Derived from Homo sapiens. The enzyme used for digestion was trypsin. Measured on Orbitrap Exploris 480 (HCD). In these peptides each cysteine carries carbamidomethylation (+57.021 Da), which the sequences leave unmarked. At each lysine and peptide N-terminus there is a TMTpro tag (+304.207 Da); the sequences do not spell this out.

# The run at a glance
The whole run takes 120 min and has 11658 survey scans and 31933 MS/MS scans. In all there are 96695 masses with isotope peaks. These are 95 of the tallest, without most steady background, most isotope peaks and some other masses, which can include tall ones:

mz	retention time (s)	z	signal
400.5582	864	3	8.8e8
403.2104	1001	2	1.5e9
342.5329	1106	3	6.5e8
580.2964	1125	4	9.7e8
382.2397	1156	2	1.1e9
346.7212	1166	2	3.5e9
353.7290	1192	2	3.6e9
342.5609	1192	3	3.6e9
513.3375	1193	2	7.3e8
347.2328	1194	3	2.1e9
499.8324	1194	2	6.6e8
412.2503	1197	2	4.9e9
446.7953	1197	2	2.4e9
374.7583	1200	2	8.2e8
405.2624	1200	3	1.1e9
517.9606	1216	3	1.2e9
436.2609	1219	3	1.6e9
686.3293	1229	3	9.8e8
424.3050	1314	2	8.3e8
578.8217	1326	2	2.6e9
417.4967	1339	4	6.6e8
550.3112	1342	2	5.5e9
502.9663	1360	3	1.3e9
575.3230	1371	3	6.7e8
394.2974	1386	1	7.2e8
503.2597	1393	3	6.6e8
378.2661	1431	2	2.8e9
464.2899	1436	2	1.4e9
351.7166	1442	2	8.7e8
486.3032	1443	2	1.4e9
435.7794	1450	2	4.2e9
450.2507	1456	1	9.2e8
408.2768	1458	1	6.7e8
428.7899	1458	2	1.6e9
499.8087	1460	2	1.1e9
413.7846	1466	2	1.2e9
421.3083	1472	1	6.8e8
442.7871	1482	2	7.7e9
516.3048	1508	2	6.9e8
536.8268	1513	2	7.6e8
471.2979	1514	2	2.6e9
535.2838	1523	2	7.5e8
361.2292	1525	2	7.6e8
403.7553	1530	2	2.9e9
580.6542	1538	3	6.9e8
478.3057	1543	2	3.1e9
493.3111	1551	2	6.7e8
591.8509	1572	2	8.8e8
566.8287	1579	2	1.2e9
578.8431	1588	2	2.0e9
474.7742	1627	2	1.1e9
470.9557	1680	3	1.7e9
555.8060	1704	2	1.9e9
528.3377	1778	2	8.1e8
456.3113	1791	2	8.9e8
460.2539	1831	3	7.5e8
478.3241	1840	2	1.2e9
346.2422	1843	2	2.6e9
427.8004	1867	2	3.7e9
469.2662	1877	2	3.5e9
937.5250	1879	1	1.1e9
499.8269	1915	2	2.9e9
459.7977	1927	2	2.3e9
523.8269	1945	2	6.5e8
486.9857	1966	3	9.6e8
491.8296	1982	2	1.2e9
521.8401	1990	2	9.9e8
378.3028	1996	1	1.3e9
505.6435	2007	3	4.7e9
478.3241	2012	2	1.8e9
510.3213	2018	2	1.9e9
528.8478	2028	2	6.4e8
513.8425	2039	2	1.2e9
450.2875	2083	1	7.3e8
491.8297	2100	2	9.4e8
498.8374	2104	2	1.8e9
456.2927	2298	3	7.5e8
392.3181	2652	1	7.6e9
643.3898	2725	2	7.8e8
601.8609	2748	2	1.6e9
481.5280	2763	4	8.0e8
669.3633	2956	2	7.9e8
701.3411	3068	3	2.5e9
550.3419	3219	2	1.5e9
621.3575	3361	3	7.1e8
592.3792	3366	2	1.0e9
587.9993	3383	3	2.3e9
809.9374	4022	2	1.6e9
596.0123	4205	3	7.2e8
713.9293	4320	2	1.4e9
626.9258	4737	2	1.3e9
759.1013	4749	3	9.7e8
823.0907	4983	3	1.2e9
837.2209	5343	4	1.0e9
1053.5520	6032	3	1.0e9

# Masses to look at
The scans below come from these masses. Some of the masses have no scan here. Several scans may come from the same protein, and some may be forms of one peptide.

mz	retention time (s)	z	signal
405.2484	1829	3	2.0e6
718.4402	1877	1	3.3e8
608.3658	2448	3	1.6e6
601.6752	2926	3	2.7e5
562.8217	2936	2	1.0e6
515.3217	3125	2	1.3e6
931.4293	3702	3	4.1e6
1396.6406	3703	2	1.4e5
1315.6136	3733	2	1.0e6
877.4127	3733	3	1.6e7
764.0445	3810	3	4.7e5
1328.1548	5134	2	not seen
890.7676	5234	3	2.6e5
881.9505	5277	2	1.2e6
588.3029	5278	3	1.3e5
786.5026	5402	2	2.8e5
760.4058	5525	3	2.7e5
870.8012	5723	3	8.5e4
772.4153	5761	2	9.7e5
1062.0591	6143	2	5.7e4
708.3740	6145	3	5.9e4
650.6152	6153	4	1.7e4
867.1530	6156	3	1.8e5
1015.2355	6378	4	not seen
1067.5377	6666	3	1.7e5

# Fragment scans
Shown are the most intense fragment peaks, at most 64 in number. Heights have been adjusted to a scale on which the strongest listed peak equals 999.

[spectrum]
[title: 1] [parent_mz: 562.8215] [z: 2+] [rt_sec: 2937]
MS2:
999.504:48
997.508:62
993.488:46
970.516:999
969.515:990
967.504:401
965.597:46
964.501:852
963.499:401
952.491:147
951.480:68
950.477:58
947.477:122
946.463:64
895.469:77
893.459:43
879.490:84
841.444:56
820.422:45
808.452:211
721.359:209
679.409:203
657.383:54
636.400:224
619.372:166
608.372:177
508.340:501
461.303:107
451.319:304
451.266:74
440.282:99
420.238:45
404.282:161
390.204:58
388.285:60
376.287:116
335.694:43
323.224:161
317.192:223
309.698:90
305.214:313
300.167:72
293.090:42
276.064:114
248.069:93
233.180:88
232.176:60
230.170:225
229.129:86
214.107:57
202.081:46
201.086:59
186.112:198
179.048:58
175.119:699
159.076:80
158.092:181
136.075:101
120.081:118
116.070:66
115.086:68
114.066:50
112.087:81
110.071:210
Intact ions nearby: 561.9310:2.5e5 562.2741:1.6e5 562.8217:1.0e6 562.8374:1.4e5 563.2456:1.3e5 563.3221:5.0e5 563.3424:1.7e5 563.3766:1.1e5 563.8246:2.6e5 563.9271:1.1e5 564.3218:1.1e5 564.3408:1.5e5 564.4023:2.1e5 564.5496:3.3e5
Sequence: VGFAEAAR (very high)
Source protein: Cathepsin D (CTSD, P07339)
Assignments: R-17 immonium at 112.087, F immonium at 120.081, y1-17 at 158.092, y1 at 175.119, y2-17 at 229.129, y3-17 at 300.167, whole tag at 305.214, y3 at 317.192, a1 at 376.287, b1 at 404.282, b2 at 461.303, b3 at 608.372, b4 at 679.409, y7 at 721.359, b5 at 808.452, b6 at 879.490

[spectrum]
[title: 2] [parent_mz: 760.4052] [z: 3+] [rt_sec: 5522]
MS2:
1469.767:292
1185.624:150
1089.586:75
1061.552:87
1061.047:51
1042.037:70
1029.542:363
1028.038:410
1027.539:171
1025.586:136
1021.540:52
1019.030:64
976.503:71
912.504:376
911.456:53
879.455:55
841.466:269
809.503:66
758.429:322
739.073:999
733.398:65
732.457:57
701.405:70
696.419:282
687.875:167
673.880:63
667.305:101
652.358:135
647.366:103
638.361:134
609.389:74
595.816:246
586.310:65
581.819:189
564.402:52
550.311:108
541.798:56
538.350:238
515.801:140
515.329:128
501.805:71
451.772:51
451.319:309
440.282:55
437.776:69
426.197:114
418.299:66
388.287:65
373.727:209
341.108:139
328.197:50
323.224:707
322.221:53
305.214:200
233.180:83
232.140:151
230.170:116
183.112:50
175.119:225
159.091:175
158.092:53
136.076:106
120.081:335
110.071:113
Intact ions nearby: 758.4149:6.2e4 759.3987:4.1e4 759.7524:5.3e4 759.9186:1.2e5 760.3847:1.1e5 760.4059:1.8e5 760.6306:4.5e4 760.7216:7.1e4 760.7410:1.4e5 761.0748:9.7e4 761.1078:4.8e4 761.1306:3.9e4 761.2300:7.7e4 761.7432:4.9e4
Sequence: RLGN[+0.9840]GVQCLAM[+15.9949]GWGLLGR (high)
Source protein: Neutrophil elastase (ELANE, P08246)
Assignments: y1-17 at 158.092, W immonium at 159.091, y1 at 175.119, y2 at 232.140, whole tag at 305.214, y3-17 at 328.197, b4^2 at 373.727, b6^2 at 451.772, y5 at 515.329, b7^2 at 515.801, b8^2 at 595.816, b9^2 at 652.358, b10^2 at 687.875, y6 at 701.405, p-64^3 at 739.073, y7 at 758.429, y8-64 at 841.466, b14^2 at 911.456, y9-64 at 912.504, y9 at 976.503, y10-64 at 1025.586, y10 at 1089.586, y11-64 at 1185.624, y14-64 at 1469.767

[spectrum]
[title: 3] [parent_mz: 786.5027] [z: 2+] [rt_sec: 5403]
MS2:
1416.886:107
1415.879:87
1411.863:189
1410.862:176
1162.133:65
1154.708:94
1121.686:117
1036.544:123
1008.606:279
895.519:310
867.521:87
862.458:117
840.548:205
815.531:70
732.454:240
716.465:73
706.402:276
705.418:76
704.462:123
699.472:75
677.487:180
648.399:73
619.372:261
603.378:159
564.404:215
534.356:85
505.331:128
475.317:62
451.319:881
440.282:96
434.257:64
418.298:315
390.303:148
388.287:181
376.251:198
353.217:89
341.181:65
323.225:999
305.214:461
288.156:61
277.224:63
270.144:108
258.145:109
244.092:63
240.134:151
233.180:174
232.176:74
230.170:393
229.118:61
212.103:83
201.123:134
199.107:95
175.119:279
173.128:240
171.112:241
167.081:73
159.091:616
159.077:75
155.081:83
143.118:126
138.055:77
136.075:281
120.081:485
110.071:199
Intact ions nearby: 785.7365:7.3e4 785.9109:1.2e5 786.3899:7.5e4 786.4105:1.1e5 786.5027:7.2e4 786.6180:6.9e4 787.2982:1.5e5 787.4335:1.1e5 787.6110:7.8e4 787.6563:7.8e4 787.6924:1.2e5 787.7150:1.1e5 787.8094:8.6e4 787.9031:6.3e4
Sequence: ISNIYLIK (very high)
Source protein: Procollagen-lysine,2-oxoglutarate 5-dioxygenase 1 (PLOD1, Q02809)
Assignments: Y immonium at 136.075, whole tag at 305.214, a1 at 390.303, b1 at 418.298, y1 at 451.319, b2 at 505.331, y2 at 564.404, b3 at 619.372, y3 at 677.487, a4 at 704.462, b4 at 732.454, y4 at 840.548, a5 at 867.521, b5 at 895.519, b6 at 1008.606, b7 at 1121.686, y7 at 1154.708

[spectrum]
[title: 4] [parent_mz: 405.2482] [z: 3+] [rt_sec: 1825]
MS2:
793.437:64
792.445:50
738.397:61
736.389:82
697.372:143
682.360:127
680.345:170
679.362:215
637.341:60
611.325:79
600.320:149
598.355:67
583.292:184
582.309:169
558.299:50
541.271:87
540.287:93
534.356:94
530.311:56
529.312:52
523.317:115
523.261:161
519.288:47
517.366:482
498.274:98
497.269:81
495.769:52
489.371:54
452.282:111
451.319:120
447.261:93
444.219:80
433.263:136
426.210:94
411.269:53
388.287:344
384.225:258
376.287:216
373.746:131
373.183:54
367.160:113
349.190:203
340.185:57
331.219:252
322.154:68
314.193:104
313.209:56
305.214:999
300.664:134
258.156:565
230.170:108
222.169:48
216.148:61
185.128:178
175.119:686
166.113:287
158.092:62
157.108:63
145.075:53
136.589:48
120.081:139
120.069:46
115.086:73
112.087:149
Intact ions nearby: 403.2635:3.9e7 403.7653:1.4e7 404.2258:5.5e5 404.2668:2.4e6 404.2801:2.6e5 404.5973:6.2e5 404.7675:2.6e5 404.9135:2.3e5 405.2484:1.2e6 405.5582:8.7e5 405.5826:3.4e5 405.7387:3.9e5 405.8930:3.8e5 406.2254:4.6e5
Sequence: VLPPGN[+0.9840]RR (high)
Source protein: Secreted phosphoprotein 24 (SPP2, Q13103)
Assignments: R-17 immonium at 112.087, y1-18 at 157.108, y1-17 at 158.092, y2^2 at 166.113, y1 at 175.119, y5^2 at 300.664, whole tag at 305.214, y2-18 at 313.209, y2-17 at 314.193, y2 at 331.219, y6^2 at 349.190, internal-PPGN[+0.9840] at 367.160, a1 at 376.287, internal-PGN[+0.9840]R at 426.210, a2 at 489.371, b2 at 517.366, internal-PPGN[+0.9840]R at 523.261, y5-17 at 583.292, y5 at 600.320, y6-17 at 680.345, y6 at 697.372, y7-17 at 793.437

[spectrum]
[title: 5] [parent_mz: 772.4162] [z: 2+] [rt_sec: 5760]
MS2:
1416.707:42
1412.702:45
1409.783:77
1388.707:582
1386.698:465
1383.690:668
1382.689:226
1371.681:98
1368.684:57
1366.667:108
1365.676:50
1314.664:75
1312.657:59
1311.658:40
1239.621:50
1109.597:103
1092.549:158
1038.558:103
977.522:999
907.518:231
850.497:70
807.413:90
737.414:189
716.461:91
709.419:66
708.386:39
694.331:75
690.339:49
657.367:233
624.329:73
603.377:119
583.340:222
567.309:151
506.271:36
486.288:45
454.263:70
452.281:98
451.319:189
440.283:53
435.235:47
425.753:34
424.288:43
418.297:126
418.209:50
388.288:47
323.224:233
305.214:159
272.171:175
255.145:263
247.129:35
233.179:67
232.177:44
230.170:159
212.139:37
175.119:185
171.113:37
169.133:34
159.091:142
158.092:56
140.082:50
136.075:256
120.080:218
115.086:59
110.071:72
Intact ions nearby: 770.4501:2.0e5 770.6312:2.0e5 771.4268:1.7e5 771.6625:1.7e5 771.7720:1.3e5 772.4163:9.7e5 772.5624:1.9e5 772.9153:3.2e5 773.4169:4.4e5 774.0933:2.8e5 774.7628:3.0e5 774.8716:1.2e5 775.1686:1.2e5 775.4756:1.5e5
Sequence: FDGILGMAYPR (very high)
Source protein: Cathepsin D (CTSD, P07339)
Assignments: F immonium at 120.080, Y immonium at 136.075, y1-17 at 158.092, internal-GI at 171.113, y1 at 175.119, y2-17 at 255.145, y2 at 272.171, whole tag at 305.214, y3-17 at 418.209, a1 at 424.288, y3 at 435.235, b1 at 452.281, y4 at 506.271, b2 at 567.309, b3 at 624.329, y6 at 694.331, a4 at 709.419, b4 at 737.414, y7 at 807.413, b5 at 850.497, b6 at 907.518, y9 at 977.522, b7 at 1038.558, y10 at 1092.549, b8 at 1109.597

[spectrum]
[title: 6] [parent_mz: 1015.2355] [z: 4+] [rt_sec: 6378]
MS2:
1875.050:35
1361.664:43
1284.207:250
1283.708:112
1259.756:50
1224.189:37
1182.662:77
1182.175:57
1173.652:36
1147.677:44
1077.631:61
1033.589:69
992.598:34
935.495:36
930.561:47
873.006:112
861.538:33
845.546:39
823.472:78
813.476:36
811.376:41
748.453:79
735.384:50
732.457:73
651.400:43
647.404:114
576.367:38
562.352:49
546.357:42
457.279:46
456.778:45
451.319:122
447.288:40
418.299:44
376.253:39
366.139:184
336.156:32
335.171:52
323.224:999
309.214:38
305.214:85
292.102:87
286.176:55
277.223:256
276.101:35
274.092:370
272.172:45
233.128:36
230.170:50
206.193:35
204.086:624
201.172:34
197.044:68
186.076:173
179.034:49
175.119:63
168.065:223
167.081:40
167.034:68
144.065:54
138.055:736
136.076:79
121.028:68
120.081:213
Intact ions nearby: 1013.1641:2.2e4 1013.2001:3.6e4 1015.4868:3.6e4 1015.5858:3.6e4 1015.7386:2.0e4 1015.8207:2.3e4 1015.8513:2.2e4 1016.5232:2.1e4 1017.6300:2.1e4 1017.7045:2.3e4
Sequence: GIASVLQELNVTVVTSLCR with an N-glycan of about 1695 Da, composition not settled (high)
Source protein: Neutrophil elastase (ELANE, P08246)
Assignments: ox HexNAc fragment at 138.055, ox HexNAc fragment at 144.065, ox HexNAc-2H2O at 168.065, y1 at 175.119, ox HexNAc-H2O at 186.076, ox HexNAc at 204.086, ox NeuAc-H2O at 274.092, ox NeuAc at 292.102, whole tag at 305.214, ox HexHexNAc at 366.139, b3 at 546.357, b5 at 732.457, y6 at 735.384, b6 at 845.546, y8 at 935.495, Y0^2 at 1182.175, Y1^2 at 1283.708, Y1^2 13C at 1284.207

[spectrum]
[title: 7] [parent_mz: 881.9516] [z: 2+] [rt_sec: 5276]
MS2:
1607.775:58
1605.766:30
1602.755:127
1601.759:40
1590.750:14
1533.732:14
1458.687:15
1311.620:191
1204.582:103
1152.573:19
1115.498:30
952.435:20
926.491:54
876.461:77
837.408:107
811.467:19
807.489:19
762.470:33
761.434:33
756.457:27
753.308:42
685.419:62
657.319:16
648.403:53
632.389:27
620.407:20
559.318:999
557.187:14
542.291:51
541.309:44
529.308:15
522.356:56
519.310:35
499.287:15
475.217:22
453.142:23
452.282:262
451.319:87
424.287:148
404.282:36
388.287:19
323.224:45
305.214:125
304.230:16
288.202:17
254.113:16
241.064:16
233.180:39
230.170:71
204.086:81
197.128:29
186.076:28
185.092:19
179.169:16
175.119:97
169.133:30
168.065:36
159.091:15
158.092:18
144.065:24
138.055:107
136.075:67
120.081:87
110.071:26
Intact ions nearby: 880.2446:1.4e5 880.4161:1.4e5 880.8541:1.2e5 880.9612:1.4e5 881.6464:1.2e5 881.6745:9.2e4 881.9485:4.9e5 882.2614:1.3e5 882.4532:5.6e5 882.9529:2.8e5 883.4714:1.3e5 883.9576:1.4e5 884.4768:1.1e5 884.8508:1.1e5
Sequence: FPVYDYDPSSLR (very high)
Source protein: Secreted phosphoprotein 24 (SPP2, Q13103)
Assignments: F immonium at 120.081, Y immonium at 136.075, y1-17 at 158.092, internal-PV-28 at 169.133, y1 at 175.119, internal-PS at 185.092, internal-PV at 197.128, y2 at 288.202, whole tag at 305.214, a1 at 424.287, b1 at 452.282, internal-PVYD at 475.217, y5-18 at 541.309, y5-17 at 542.291, internal-YDYD at 557.187, y5 at 559.318, a3 at 620.407, b3 at 648.403, y6-17 at 657.319, internal-PVYDYD at 753.308, b4 at 811.467, y7 at 837.408, b5 at 926.491, y8 at 952.435, y9 at 1115.498, b7 at 1204.582, y11 at 1311.620

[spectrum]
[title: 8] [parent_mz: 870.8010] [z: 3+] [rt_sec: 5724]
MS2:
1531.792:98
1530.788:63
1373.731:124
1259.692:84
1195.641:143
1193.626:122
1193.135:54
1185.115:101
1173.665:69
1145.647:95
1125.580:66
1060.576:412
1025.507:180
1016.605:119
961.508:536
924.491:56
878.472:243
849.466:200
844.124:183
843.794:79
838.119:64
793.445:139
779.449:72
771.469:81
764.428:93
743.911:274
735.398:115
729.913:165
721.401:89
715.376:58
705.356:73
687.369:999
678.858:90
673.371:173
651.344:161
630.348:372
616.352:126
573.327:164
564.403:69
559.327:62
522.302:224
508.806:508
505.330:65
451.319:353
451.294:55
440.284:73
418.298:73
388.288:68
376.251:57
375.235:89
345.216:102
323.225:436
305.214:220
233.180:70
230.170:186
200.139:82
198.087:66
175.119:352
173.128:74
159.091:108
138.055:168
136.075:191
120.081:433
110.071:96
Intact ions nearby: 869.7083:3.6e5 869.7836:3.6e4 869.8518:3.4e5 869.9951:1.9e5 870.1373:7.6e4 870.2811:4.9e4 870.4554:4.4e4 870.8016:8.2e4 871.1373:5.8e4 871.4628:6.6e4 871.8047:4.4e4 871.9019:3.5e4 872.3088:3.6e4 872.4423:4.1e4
Sequence: RVEVLDENNLVM[+15.9949]NLEFSIR (very high)
Source protein: Secreted phosphoprotein 24 (SPP2, Q13103)
Assignments: F immonium at 120.081, y1 at 175.119, whole tag at 305.214, b3^2 at 345.216, y3 at 375.235, b5^2 at 451.294, b6^2 at 508.806, y4 at 522.302, b7^2 at 573.327, b8^2 at 630.348, y5 at 651.344, b9-17^2 at 678.858, b9^2 at 687.369, b10-17^2 at 735.398, b10^2 at 743.911, y6 at 764.428, b4-17 at 771.469, b11^2 at 793.445, p-64^3 at 849.466, y7 at 878.472, y8-64 at 961.508, b6 at 1016.605, y8 at 1025.507, y9-64 at 1060.576, b7 at 1145.647, y10-64 at 1173.665, b8 at 1259.692, b9 at 1373.731, y13-64 at 1530.788, y13-64 13C at 1531.792

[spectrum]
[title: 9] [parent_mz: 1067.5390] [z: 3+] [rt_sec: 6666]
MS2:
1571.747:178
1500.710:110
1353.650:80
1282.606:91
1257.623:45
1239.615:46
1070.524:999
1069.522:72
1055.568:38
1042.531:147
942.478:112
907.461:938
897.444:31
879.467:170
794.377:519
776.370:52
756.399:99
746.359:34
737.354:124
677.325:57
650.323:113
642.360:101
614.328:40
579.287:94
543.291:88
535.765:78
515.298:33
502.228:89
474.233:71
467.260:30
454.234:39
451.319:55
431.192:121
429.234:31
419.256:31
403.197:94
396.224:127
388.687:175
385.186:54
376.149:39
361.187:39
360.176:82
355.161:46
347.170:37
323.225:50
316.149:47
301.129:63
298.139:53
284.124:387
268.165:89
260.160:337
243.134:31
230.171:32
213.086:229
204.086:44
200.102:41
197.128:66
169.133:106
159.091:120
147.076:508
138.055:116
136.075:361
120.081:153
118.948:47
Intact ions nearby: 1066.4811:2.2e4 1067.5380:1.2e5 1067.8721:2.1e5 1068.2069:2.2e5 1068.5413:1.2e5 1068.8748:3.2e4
Sequence: GGCASGLYPDAFAPVAQFVNWIDSIIQ (very high)
Source protein: Neutrophil elastase (ELANE, P08246)
Assignments: F immonium at 120.081, Y immonium at 136.075, y1 at 147.076, W immonium at 159.091, internal-PV-28 at 169.133, internal-PV at 197.128, internal-AQ at 200.102, internal-PD at 213.086, y2-17 at 243.134, y2 at 260.160, internal-APV at 268.165, internal-PDA at 284.124, internal-IDS-18 at 298.139, internal-NW at 301.129, internal-IDS at 316.149, internal-AQF at 347.170, internal-FVN at 361.187, internal-YPD at 376.149, internal-PVAQ at 396.224, b2 at 419.256, internal-IDSI at 429.234, internal-PDAF at 431.192, internal-WIDS at 502.228, internal-PVAQF at 543.291, b3 at 579.287, internal-PVAQFV at 642.360, b4 at 650.323, b5 at 737.354, b6-18 at 776.370, b6 at 794.377, a7 at 879.467, b7 at 907.461, a8 at 1042.531, b8 at 1070.524, b10 at 1282.606, b11 at 1353.650, b12 at 1500.710, b13 at 1571.747

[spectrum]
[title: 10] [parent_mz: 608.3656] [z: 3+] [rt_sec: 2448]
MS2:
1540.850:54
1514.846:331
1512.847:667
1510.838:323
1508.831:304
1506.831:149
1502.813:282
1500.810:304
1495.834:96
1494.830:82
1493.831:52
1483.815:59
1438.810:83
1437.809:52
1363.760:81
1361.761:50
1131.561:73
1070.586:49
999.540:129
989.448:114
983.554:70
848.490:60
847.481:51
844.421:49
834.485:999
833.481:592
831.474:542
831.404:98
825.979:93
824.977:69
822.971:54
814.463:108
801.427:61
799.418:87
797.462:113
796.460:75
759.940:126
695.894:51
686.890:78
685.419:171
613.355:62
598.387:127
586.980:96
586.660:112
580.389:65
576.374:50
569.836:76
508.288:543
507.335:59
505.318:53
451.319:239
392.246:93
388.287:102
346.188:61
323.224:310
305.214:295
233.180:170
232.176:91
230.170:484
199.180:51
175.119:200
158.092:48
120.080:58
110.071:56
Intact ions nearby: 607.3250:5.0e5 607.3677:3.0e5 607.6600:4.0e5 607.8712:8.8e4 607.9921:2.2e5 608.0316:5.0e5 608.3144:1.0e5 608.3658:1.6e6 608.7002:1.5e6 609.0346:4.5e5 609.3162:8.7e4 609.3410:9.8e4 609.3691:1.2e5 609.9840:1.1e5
Sequence: SKGQESFK (high)
Source protein: Nucleophosmin (NPM1, P06748)
Assignments: F immonium at 120.080, whole tag at 305.214, b1 at 392.246, y1 at 451.319, b4^2 at 505.318, b5^2 at 569.836, y2 at 598.387, b6^2 at 613.355, y3 at 685.419, b7^2 at 686.890, y4 at 814.463, y6 at 999.540

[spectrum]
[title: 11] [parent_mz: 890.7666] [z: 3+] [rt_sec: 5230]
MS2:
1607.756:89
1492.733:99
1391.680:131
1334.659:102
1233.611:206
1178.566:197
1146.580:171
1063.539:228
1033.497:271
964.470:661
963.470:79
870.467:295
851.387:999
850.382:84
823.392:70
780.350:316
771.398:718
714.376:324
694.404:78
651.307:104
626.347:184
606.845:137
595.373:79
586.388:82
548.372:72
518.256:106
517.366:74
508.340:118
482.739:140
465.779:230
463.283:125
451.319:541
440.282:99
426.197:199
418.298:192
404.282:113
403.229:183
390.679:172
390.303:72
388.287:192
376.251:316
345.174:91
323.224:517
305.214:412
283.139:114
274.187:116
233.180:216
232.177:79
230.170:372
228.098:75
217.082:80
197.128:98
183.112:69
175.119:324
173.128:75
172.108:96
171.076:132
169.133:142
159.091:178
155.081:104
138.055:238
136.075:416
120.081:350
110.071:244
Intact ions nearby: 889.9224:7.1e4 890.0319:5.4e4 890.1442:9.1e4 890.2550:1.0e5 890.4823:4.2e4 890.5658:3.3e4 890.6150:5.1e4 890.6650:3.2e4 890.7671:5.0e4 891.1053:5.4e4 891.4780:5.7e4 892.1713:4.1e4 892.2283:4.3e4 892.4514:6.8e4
Sequence: EGCEAIVDTGTSLM[+31.9898]VGPVDEVR (high)
Source protein: Cathepsin D (CTSD, P07339)
Assignments: internal-GP at 155.081, internal-PV-28 at 169.133, y1 at 175.119, internal-PV at 197.128, internal-DT at 217.082, y2 at 274.187, whole tag at 305.214, y3 at 403.229, a2 at 463.283, y4 at 518.256, b3 at 651.307, y6 at 714.376, y7 at 771.398, b4 at 780.350, a5 at 823.392, b5 at 851.387, y8 at 870.467, b6 at 964.470, y9 at 1033.497, b7 at 1063.539, y10 at 1146.580, b8 at 1178.566, y11 at 1233.611, y12 at 1334.659, y13 at 1391.680, y14 at 1492.733, y15 at 1607.756

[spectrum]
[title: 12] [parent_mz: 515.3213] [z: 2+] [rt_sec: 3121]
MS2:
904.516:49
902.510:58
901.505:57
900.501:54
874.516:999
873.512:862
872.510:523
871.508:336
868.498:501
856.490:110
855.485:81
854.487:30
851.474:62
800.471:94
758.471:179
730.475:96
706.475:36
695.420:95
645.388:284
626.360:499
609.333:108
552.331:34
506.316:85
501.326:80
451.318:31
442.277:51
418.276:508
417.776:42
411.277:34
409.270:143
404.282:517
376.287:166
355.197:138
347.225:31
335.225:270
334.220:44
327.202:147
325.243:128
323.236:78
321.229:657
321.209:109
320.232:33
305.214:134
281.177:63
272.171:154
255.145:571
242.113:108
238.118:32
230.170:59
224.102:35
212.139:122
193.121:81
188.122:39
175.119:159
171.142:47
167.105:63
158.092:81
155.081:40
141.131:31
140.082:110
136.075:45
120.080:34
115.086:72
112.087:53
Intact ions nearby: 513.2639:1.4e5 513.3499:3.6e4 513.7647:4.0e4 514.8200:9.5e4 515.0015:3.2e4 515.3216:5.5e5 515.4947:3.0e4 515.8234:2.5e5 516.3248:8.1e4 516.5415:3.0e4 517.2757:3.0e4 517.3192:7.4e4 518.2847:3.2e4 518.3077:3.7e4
Sequence: VPSGLPR (very high)
Source protein: Podocan (PODN, Q7Z5L7)
Assignments: R-17 immonium at 112.087, y1-17 at 158.092, y1 at 175.119, internal-PSG-18 at 224.102, internal-PSG at 242.113, y2-17 at 255.145, y2 at 272.171, whole tag at 305.214, internal-PSGL at 355.197, a1 at 376.287, b1 at 404.282, y4 at 442.277, p-18^2 at 506.316, y6-17 at 609.333, y6 at 626.360, b4 at 645.388, a5 at 730.475, b5 at 758.471

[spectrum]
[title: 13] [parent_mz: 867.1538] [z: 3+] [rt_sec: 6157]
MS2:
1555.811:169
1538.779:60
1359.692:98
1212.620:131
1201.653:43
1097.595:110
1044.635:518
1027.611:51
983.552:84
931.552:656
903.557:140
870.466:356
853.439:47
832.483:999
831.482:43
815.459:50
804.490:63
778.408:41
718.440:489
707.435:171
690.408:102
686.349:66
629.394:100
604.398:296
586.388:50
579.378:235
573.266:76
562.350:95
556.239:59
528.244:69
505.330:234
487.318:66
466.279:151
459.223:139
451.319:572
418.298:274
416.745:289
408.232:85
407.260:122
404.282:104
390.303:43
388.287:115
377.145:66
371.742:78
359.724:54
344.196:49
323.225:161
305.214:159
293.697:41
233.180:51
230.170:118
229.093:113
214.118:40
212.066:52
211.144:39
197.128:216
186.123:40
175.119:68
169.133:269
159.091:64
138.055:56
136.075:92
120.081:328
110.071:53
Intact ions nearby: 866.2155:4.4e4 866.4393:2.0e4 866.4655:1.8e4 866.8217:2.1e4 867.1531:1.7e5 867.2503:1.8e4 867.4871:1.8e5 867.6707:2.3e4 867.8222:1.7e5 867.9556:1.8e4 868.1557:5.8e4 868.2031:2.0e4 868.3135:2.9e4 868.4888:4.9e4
Sequence: ISVNNVLPVFDNLM[+31.9898]QQK (high)
Source protein: Cathepsin D (CTSD, P07339)
Assignments: F immonium at 120.081, internal-PV-28 at 169.133, internal-VN-28 at 186.123, internal-PV at 197.128, internal-LP at 211.144, internal-VN at 214.118, internal-NN at 229.093, whole tag at 305.214, internal-PVF at 344.196, internal-FDN at 377.145, a1 at 390.303, b1 at 418.298, y1 at 451.319, internal-PVFD at 459.223, b2-18 at 487.318, b2 at 505.330, y2-17 at 562.350, internal-PVFDN at 573.266, y2 at 579.378, b3-18 at 586.388, b3 at 604.398, internal-PVFDNL at 686.349, y3-17 at 690.408, y3 at 707.435, b4 at 718.440, y10^2 at 778.408, a5 at 804.490, b5-17 at 815.459, b5 at 832.483, y4-17 at 853.439, y4 at 870.466, a6 at 903.557, b6 at 931.552, y5 at 983.552, b7-17 at 1027.611, b7 at 1044.635, y6 at 1097.595, y7 at 1212.620, y8 at 1359.692, y10-17 at 1538.779, y10 at 1555.811

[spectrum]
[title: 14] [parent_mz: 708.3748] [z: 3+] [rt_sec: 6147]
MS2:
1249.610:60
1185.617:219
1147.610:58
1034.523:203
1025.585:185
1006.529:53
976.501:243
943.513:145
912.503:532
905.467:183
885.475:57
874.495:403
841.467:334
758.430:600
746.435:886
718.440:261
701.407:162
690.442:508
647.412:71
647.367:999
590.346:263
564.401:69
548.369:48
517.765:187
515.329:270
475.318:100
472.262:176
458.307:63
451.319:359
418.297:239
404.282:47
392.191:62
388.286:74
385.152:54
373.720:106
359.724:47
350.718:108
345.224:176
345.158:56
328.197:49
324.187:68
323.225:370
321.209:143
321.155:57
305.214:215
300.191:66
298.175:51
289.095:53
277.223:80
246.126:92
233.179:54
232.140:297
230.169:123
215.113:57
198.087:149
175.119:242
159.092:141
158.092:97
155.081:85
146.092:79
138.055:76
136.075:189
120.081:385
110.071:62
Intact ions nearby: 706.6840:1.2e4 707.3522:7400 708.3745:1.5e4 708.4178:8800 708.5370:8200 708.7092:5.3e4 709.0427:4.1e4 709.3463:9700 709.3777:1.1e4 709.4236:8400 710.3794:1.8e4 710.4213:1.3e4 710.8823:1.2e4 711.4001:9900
Relative to scan 2, the neutral mass is about 156.09 Da lighter. Recurring here: that scan's y1, y2, y5, y6, y7 and y9.
Sequence: LGN[+0.9840]GVQCLAM[+15.9949]GWGLLGR (very high)
Source protein: Neutrophil elastase (ELANE, P08246)
Assignments: y1-17 at 158.092, W immonium at 159.092, y1 at 175.119, y2-17 at 215.113, y2 at 232.140, internal-QC at 289.095, whole tag at 305.214, y3-17 at 328.197, internal-CLA at 345.158, y3 at 345.224, b1 at 418.297, y4 at 458.307, b2 at 475.318, y5 at 515.329, b3 at 590.346, b4 at 647.367, y6 at 701.407, a5 at 718.440, b5 at 746.435, y7 at 758.430, y8-64 at 841.467, b6 at 874.495, y8 at 905.467, y9-64 at 912.503, y9 at 976.501, a7 at 1006.529, y10-64 at 1025.585, b7 at 1034.523, b8 at 1147.610, y11-64 at 1185.617, y11 at 1249.610

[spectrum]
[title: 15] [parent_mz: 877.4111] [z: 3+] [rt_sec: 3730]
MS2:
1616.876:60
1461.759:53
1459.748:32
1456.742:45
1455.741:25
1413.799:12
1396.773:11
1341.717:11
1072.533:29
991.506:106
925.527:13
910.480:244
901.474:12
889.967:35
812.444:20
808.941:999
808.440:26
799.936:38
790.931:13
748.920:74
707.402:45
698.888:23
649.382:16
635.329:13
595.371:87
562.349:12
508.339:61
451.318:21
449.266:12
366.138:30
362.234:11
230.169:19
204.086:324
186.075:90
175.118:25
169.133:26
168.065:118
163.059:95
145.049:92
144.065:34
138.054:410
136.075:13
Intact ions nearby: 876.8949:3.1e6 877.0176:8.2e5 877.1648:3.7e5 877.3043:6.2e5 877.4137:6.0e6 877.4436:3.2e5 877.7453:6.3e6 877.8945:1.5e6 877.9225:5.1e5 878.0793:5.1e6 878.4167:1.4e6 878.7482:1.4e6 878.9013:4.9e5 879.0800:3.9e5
Sequence: GSLSYLN[+1216.4229]VTR (high)
Source protein: Cathepsin D (CTSD, P07339)
Assignments: Y immonium at 136.075, ox HexNAc fragment at 138.054, ox HexNAc fragment at 144.065, ox HexNAc-2H2O at 168.065, y1 at 175.118, ox HexNAc-H2O at 186.075, ox HexNAc at 204.086, b1 at 362.234, ox HexHexNAc at 366.138, b2 at 449.266, b3 at 562.349, b4 at 649.382, Y0^2 at 707.402, Y1^2 at 808.941, b5 at 812.444, Y2^2 at 910.480, b6 at 925.527, Y3^2 at 991.506, Y4^2 at 1072.533, Y0 at 1413.799, Y1 at 1616.876

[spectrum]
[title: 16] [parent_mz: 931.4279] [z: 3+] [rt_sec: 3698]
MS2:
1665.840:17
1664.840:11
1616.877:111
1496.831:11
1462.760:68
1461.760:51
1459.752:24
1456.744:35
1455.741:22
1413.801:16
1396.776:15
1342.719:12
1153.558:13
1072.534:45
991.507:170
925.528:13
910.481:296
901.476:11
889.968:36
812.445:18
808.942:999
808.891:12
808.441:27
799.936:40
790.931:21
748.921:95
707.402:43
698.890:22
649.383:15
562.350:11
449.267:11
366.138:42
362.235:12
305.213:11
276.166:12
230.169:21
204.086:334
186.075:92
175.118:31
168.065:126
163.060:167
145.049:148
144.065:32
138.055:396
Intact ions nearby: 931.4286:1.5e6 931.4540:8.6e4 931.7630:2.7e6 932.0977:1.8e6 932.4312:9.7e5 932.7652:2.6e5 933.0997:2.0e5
Sequence: GSLSYLN[+1378.4757]VTR (high)
Source protein: Cathepsin D (CTSD, P07339)
Assignments: ox HexNAc fragment at 138.055, ox HexNAc fragment at 144.065, ox HexNAc-2H2O at 168.065, y1 at 175.118, ox HexNAc-H2O at 186.075, ox HexNAc at 204.086, y2 at 276.166, whole tag at 305.213, b1 at 362.235, ox HexHexNAc at 366.138, b2 at 449.267, b3 at 562.350, b4 at 649.383, Y0^2 at 707.402, Y1^2 at 808.942, b5 at 812.445, Y2^2 at 910.481, b6 at 925.528, Y3^2 at 991.507, Y4^2 at 1072.534, Y5^2 at 1153.558, Y0 at 1413.801, Y1 at 1616.877

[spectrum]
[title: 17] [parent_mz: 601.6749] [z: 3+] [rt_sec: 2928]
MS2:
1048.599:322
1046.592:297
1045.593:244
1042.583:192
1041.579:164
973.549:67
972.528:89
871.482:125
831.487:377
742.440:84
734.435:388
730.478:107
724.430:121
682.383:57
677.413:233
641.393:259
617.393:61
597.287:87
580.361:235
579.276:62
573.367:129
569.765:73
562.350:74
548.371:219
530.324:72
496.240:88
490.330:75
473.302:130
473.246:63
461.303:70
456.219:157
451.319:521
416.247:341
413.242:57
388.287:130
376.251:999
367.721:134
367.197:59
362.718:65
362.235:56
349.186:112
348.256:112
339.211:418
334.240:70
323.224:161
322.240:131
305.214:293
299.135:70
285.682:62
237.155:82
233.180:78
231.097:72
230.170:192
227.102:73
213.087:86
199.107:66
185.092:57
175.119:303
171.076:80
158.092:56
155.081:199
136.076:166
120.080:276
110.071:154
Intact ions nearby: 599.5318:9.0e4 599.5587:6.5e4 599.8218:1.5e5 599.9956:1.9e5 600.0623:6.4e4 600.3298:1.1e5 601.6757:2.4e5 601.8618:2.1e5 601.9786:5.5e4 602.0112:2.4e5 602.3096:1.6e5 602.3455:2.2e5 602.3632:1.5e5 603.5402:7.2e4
Sequence: APPATETPGPEK (very high)
Source protein: Scavenger receptor class F member 2 (SCARF2, Q96GP6)
Assignments: internal-PG at 155.081, internal-TP at 199.107, internal-TE-18 at 213.087, internal-PE at 227.102, internal-TE at 231.097, whole tag at 305.214, y3^2 at 339.211, a1 at 348.256, internal-PPAT at 367.197, y4^2 at 367.721, b1 at 376.251, y5^2 at 416.247, y1 at 451.319, b2 at 473.302, internal-PPATE at 496.240, y2-18 at 562.350, y2 at 580.361, internal-PPATET at 597.287, b4 at 641.393, y3 at 677.413, b5-18 at 724.430, y4 at 734.435, b5 at 742.440, y5 at 831.487, b6 at 871.482, b7 at 972.528

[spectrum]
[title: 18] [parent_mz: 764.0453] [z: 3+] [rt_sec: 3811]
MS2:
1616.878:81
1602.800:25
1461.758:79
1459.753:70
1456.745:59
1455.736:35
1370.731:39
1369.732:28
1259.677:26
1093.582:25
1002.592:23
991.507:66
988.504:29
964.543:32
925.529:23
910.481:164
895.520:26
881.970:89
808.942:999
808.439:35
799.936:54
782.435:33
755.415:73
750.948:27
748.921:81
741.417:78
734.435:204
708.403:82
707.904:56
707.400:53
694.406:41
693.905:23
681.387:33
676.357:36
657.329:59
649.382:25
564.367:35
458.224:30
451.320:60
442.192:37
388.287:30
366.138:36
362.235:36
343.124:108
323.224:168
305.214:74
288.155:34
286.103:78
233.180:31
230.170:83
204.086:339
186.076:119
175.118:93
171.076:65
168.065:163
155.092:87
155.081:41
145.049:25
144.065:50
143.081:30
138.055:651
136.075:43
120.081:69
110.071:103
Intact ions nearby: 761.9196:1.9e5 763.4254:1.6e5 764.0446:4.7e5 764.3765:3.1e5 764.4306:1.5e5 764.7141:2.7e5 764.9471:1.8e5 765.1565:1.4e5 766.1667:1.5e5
Sequence: GSLSYLN[+876.3223]VTR (high)
Source protein: Cathepsin D (CTSD, P07339)
Assignments: Y immonium at 136.075, ox HexNAc fragment at 138.055, ox HexNAc fragment at 144.065, ox HexNAc-2H2O at 168.065, y1 at 175.118, ox HexNAc-H2O at 186.076, ox HexNAc at 204.086, internal-SLS at 288.155, whole tag at 305.214, b1 at 362.235, ox HexHexNAc at 366.138, b4 at 649.382, Y0^2 at 707.400, Y0^2 13C at 707.904, Y0^2 13C2 at 708.403, Y1^2 at 808.942, Y1+Fuc^2 at 881.970, Y2^2 at 910.481, b6 at 925.529, Y3^2 at 991.507, Y1 at 1616.878

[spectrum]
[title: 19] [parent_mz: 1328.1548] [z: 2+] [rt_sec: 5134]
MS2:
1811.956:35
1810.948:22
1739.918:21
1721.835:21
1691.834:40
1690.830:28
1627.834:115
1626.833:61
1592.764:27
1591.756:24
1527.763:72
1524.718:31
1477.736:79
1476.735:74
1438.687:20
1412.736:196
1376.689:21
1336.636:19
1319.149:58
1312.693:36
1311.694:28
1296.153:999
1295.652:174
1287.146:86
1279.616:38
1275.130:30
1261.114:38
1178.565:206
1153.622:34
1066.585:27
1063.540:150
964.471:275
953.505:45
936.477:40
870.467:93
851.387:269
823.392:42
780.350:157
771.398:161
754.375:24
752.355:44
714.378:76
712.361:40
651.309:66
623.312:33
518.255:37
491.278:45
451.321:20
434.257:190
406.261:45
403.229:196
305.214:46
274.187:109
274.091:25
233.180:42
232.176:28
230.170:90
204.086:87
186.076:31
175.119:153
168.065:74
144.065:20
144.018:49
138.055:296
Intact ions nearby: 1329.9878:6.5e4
Sequence: EGCEAIVDTGTSLM[+15.9949]VGPVDEVR via the M+1 peak (very high)
Source protein: Cathepsin D (CTSD, P07339)
Assignments: y1 at 175.119, y2 at 274.187, whole tag at 305.214, y3 at 403.229, a1 at 406.261, b1 at 434.257, b2 at 491.278, y4 at 518.255, a3 at 623.312, b3 at 651.309, y6 at 714.378, a4 at 752.355, y7-17 at 754.375, y7 at 771.398, b4 at 780.350, a5 at 823.392, b5 at 851.387, y8 at 870.467, a6 at 936.477, y9-64 at 953.505, b6 at 964.471, b7 at 1063.540, y10-64 at 1066.585, y11-64 at 1153.622, b8 at 1178.565, b9 at 1279.616, p-64^2 at 1295.652, p-64^2 13C at 1296.153, y13-64 at 1311.694, y13-64 13C at 1312.693, p-17^2 at 1319.149, b10 at 1336.636, y14-64 at 1412.736, y14 at 1476.735, y14 13C at 1477.736, b12 at 1524.718, y15-64 at 1527.763, y15 at 1591.756, y15 13C at 1592.764, y16-64 at 1626.833, y16-64 13C at 1627.834, y16 at 1690.830, y16 13C at 1691.834, y17-64 at 1739.918, y18-64 at 1810.948, y18-64 13C at 1811.956

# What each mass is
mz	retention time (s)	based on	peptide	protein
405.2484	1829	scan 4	VLPPGN[+0.9840]RR	SPP2
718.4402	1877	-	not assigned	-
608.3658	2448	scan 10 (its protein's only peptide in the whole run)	SKGQESFK	NPM1 (rests on one peptide)
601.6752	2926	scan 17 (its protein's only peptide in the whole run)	APPATETPGPEK	SCARF2 (rests on one peptide)
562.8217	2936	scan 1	VGFAEAAR	CTSD
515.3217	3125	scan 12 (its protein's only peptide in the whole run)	VPSGLPR	PODN (rests on one peptide)
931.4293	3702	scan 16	GSLSYLN[+1378.4757]VTR	CTSD
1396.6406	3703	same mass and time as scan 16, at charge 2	GSLSYLN[+1378.4757]VTR	CTSD
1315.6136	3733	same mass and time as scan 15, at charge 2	GSLSYLN[+1216.4229]VTR	CTSD
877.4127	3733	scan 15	GSLSYLN[+1216.4229]VTR	CTSD
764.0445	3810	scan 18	GSLSYLN[+876.3223]VTR	CTSD
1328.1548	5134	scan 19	EGCEAIVDTGTSLM[+15.9949]VGPVDEVR via the M+1 peak	CTSD
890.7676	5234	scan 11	EGCEAIVDTGTSLM[+31.9898]VGPVDEVR	CTSD
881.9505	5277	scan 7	FPVYDYDPSSLR	SPP2
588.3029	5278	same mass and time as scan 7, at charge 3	FPVYDYDPSSLR	SPP2
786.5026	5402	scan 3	ISNIYLIK	PLOD1
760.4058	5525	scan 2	RLGN[+0.9840]GVQCLAM[+15.9949]GWGLLGR	ELANE
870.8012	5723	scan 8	RVEVLDENNLVM[+15.9949]NLEFSIR	SPP2
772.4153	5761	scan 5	FDGILGMAYPR	CTSD
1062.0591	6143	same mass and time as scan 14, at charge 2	LGN[+0.9840]GVQCLAM[+15.9949]GWGLLGR	ELANE
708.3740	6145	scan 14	LGN[+0.9840]GVQCLAM[+15.9949]GWGLLGR	ELANE
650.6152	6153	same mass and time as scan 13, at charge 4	ISVNNVLPVFDNLM[+31.9898]QQK	CTSD
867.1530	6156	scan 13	ISVNNVLPVFDNLM[+31.9898]QQK	CTSD
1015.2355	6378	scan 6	GIASVLQELNVTVVTSLCR with an N-glycan of about 1695 Da, composition not settled	ELANE
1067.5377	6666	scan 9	GGCASGLYPDAFAPVAQFVNWIDSIIQ	ELANE

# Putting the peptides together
- Scans 1, 5, 11, 13, 15, 16, 18 and 19: 5 peptides of Cathepsin D (CTSD, P07339). These scans cover residues 195-222, 257-266, 288-309 and 404-411 of its 412 residues.
- Scans 2, 6, 9 and 14: 4 peptides of Neutrophil elastase (ELANE, P08246). These scans cover residues 144-161, 164-182 and 221-247 of its 267 residues.
- Scans 4, 7 and 8: 3 peptides of Secreted phosphoprotein 24 (SPP2, Q13103). These scans cover residues 30-41, 70-88 and 189-196 of its 211 residues.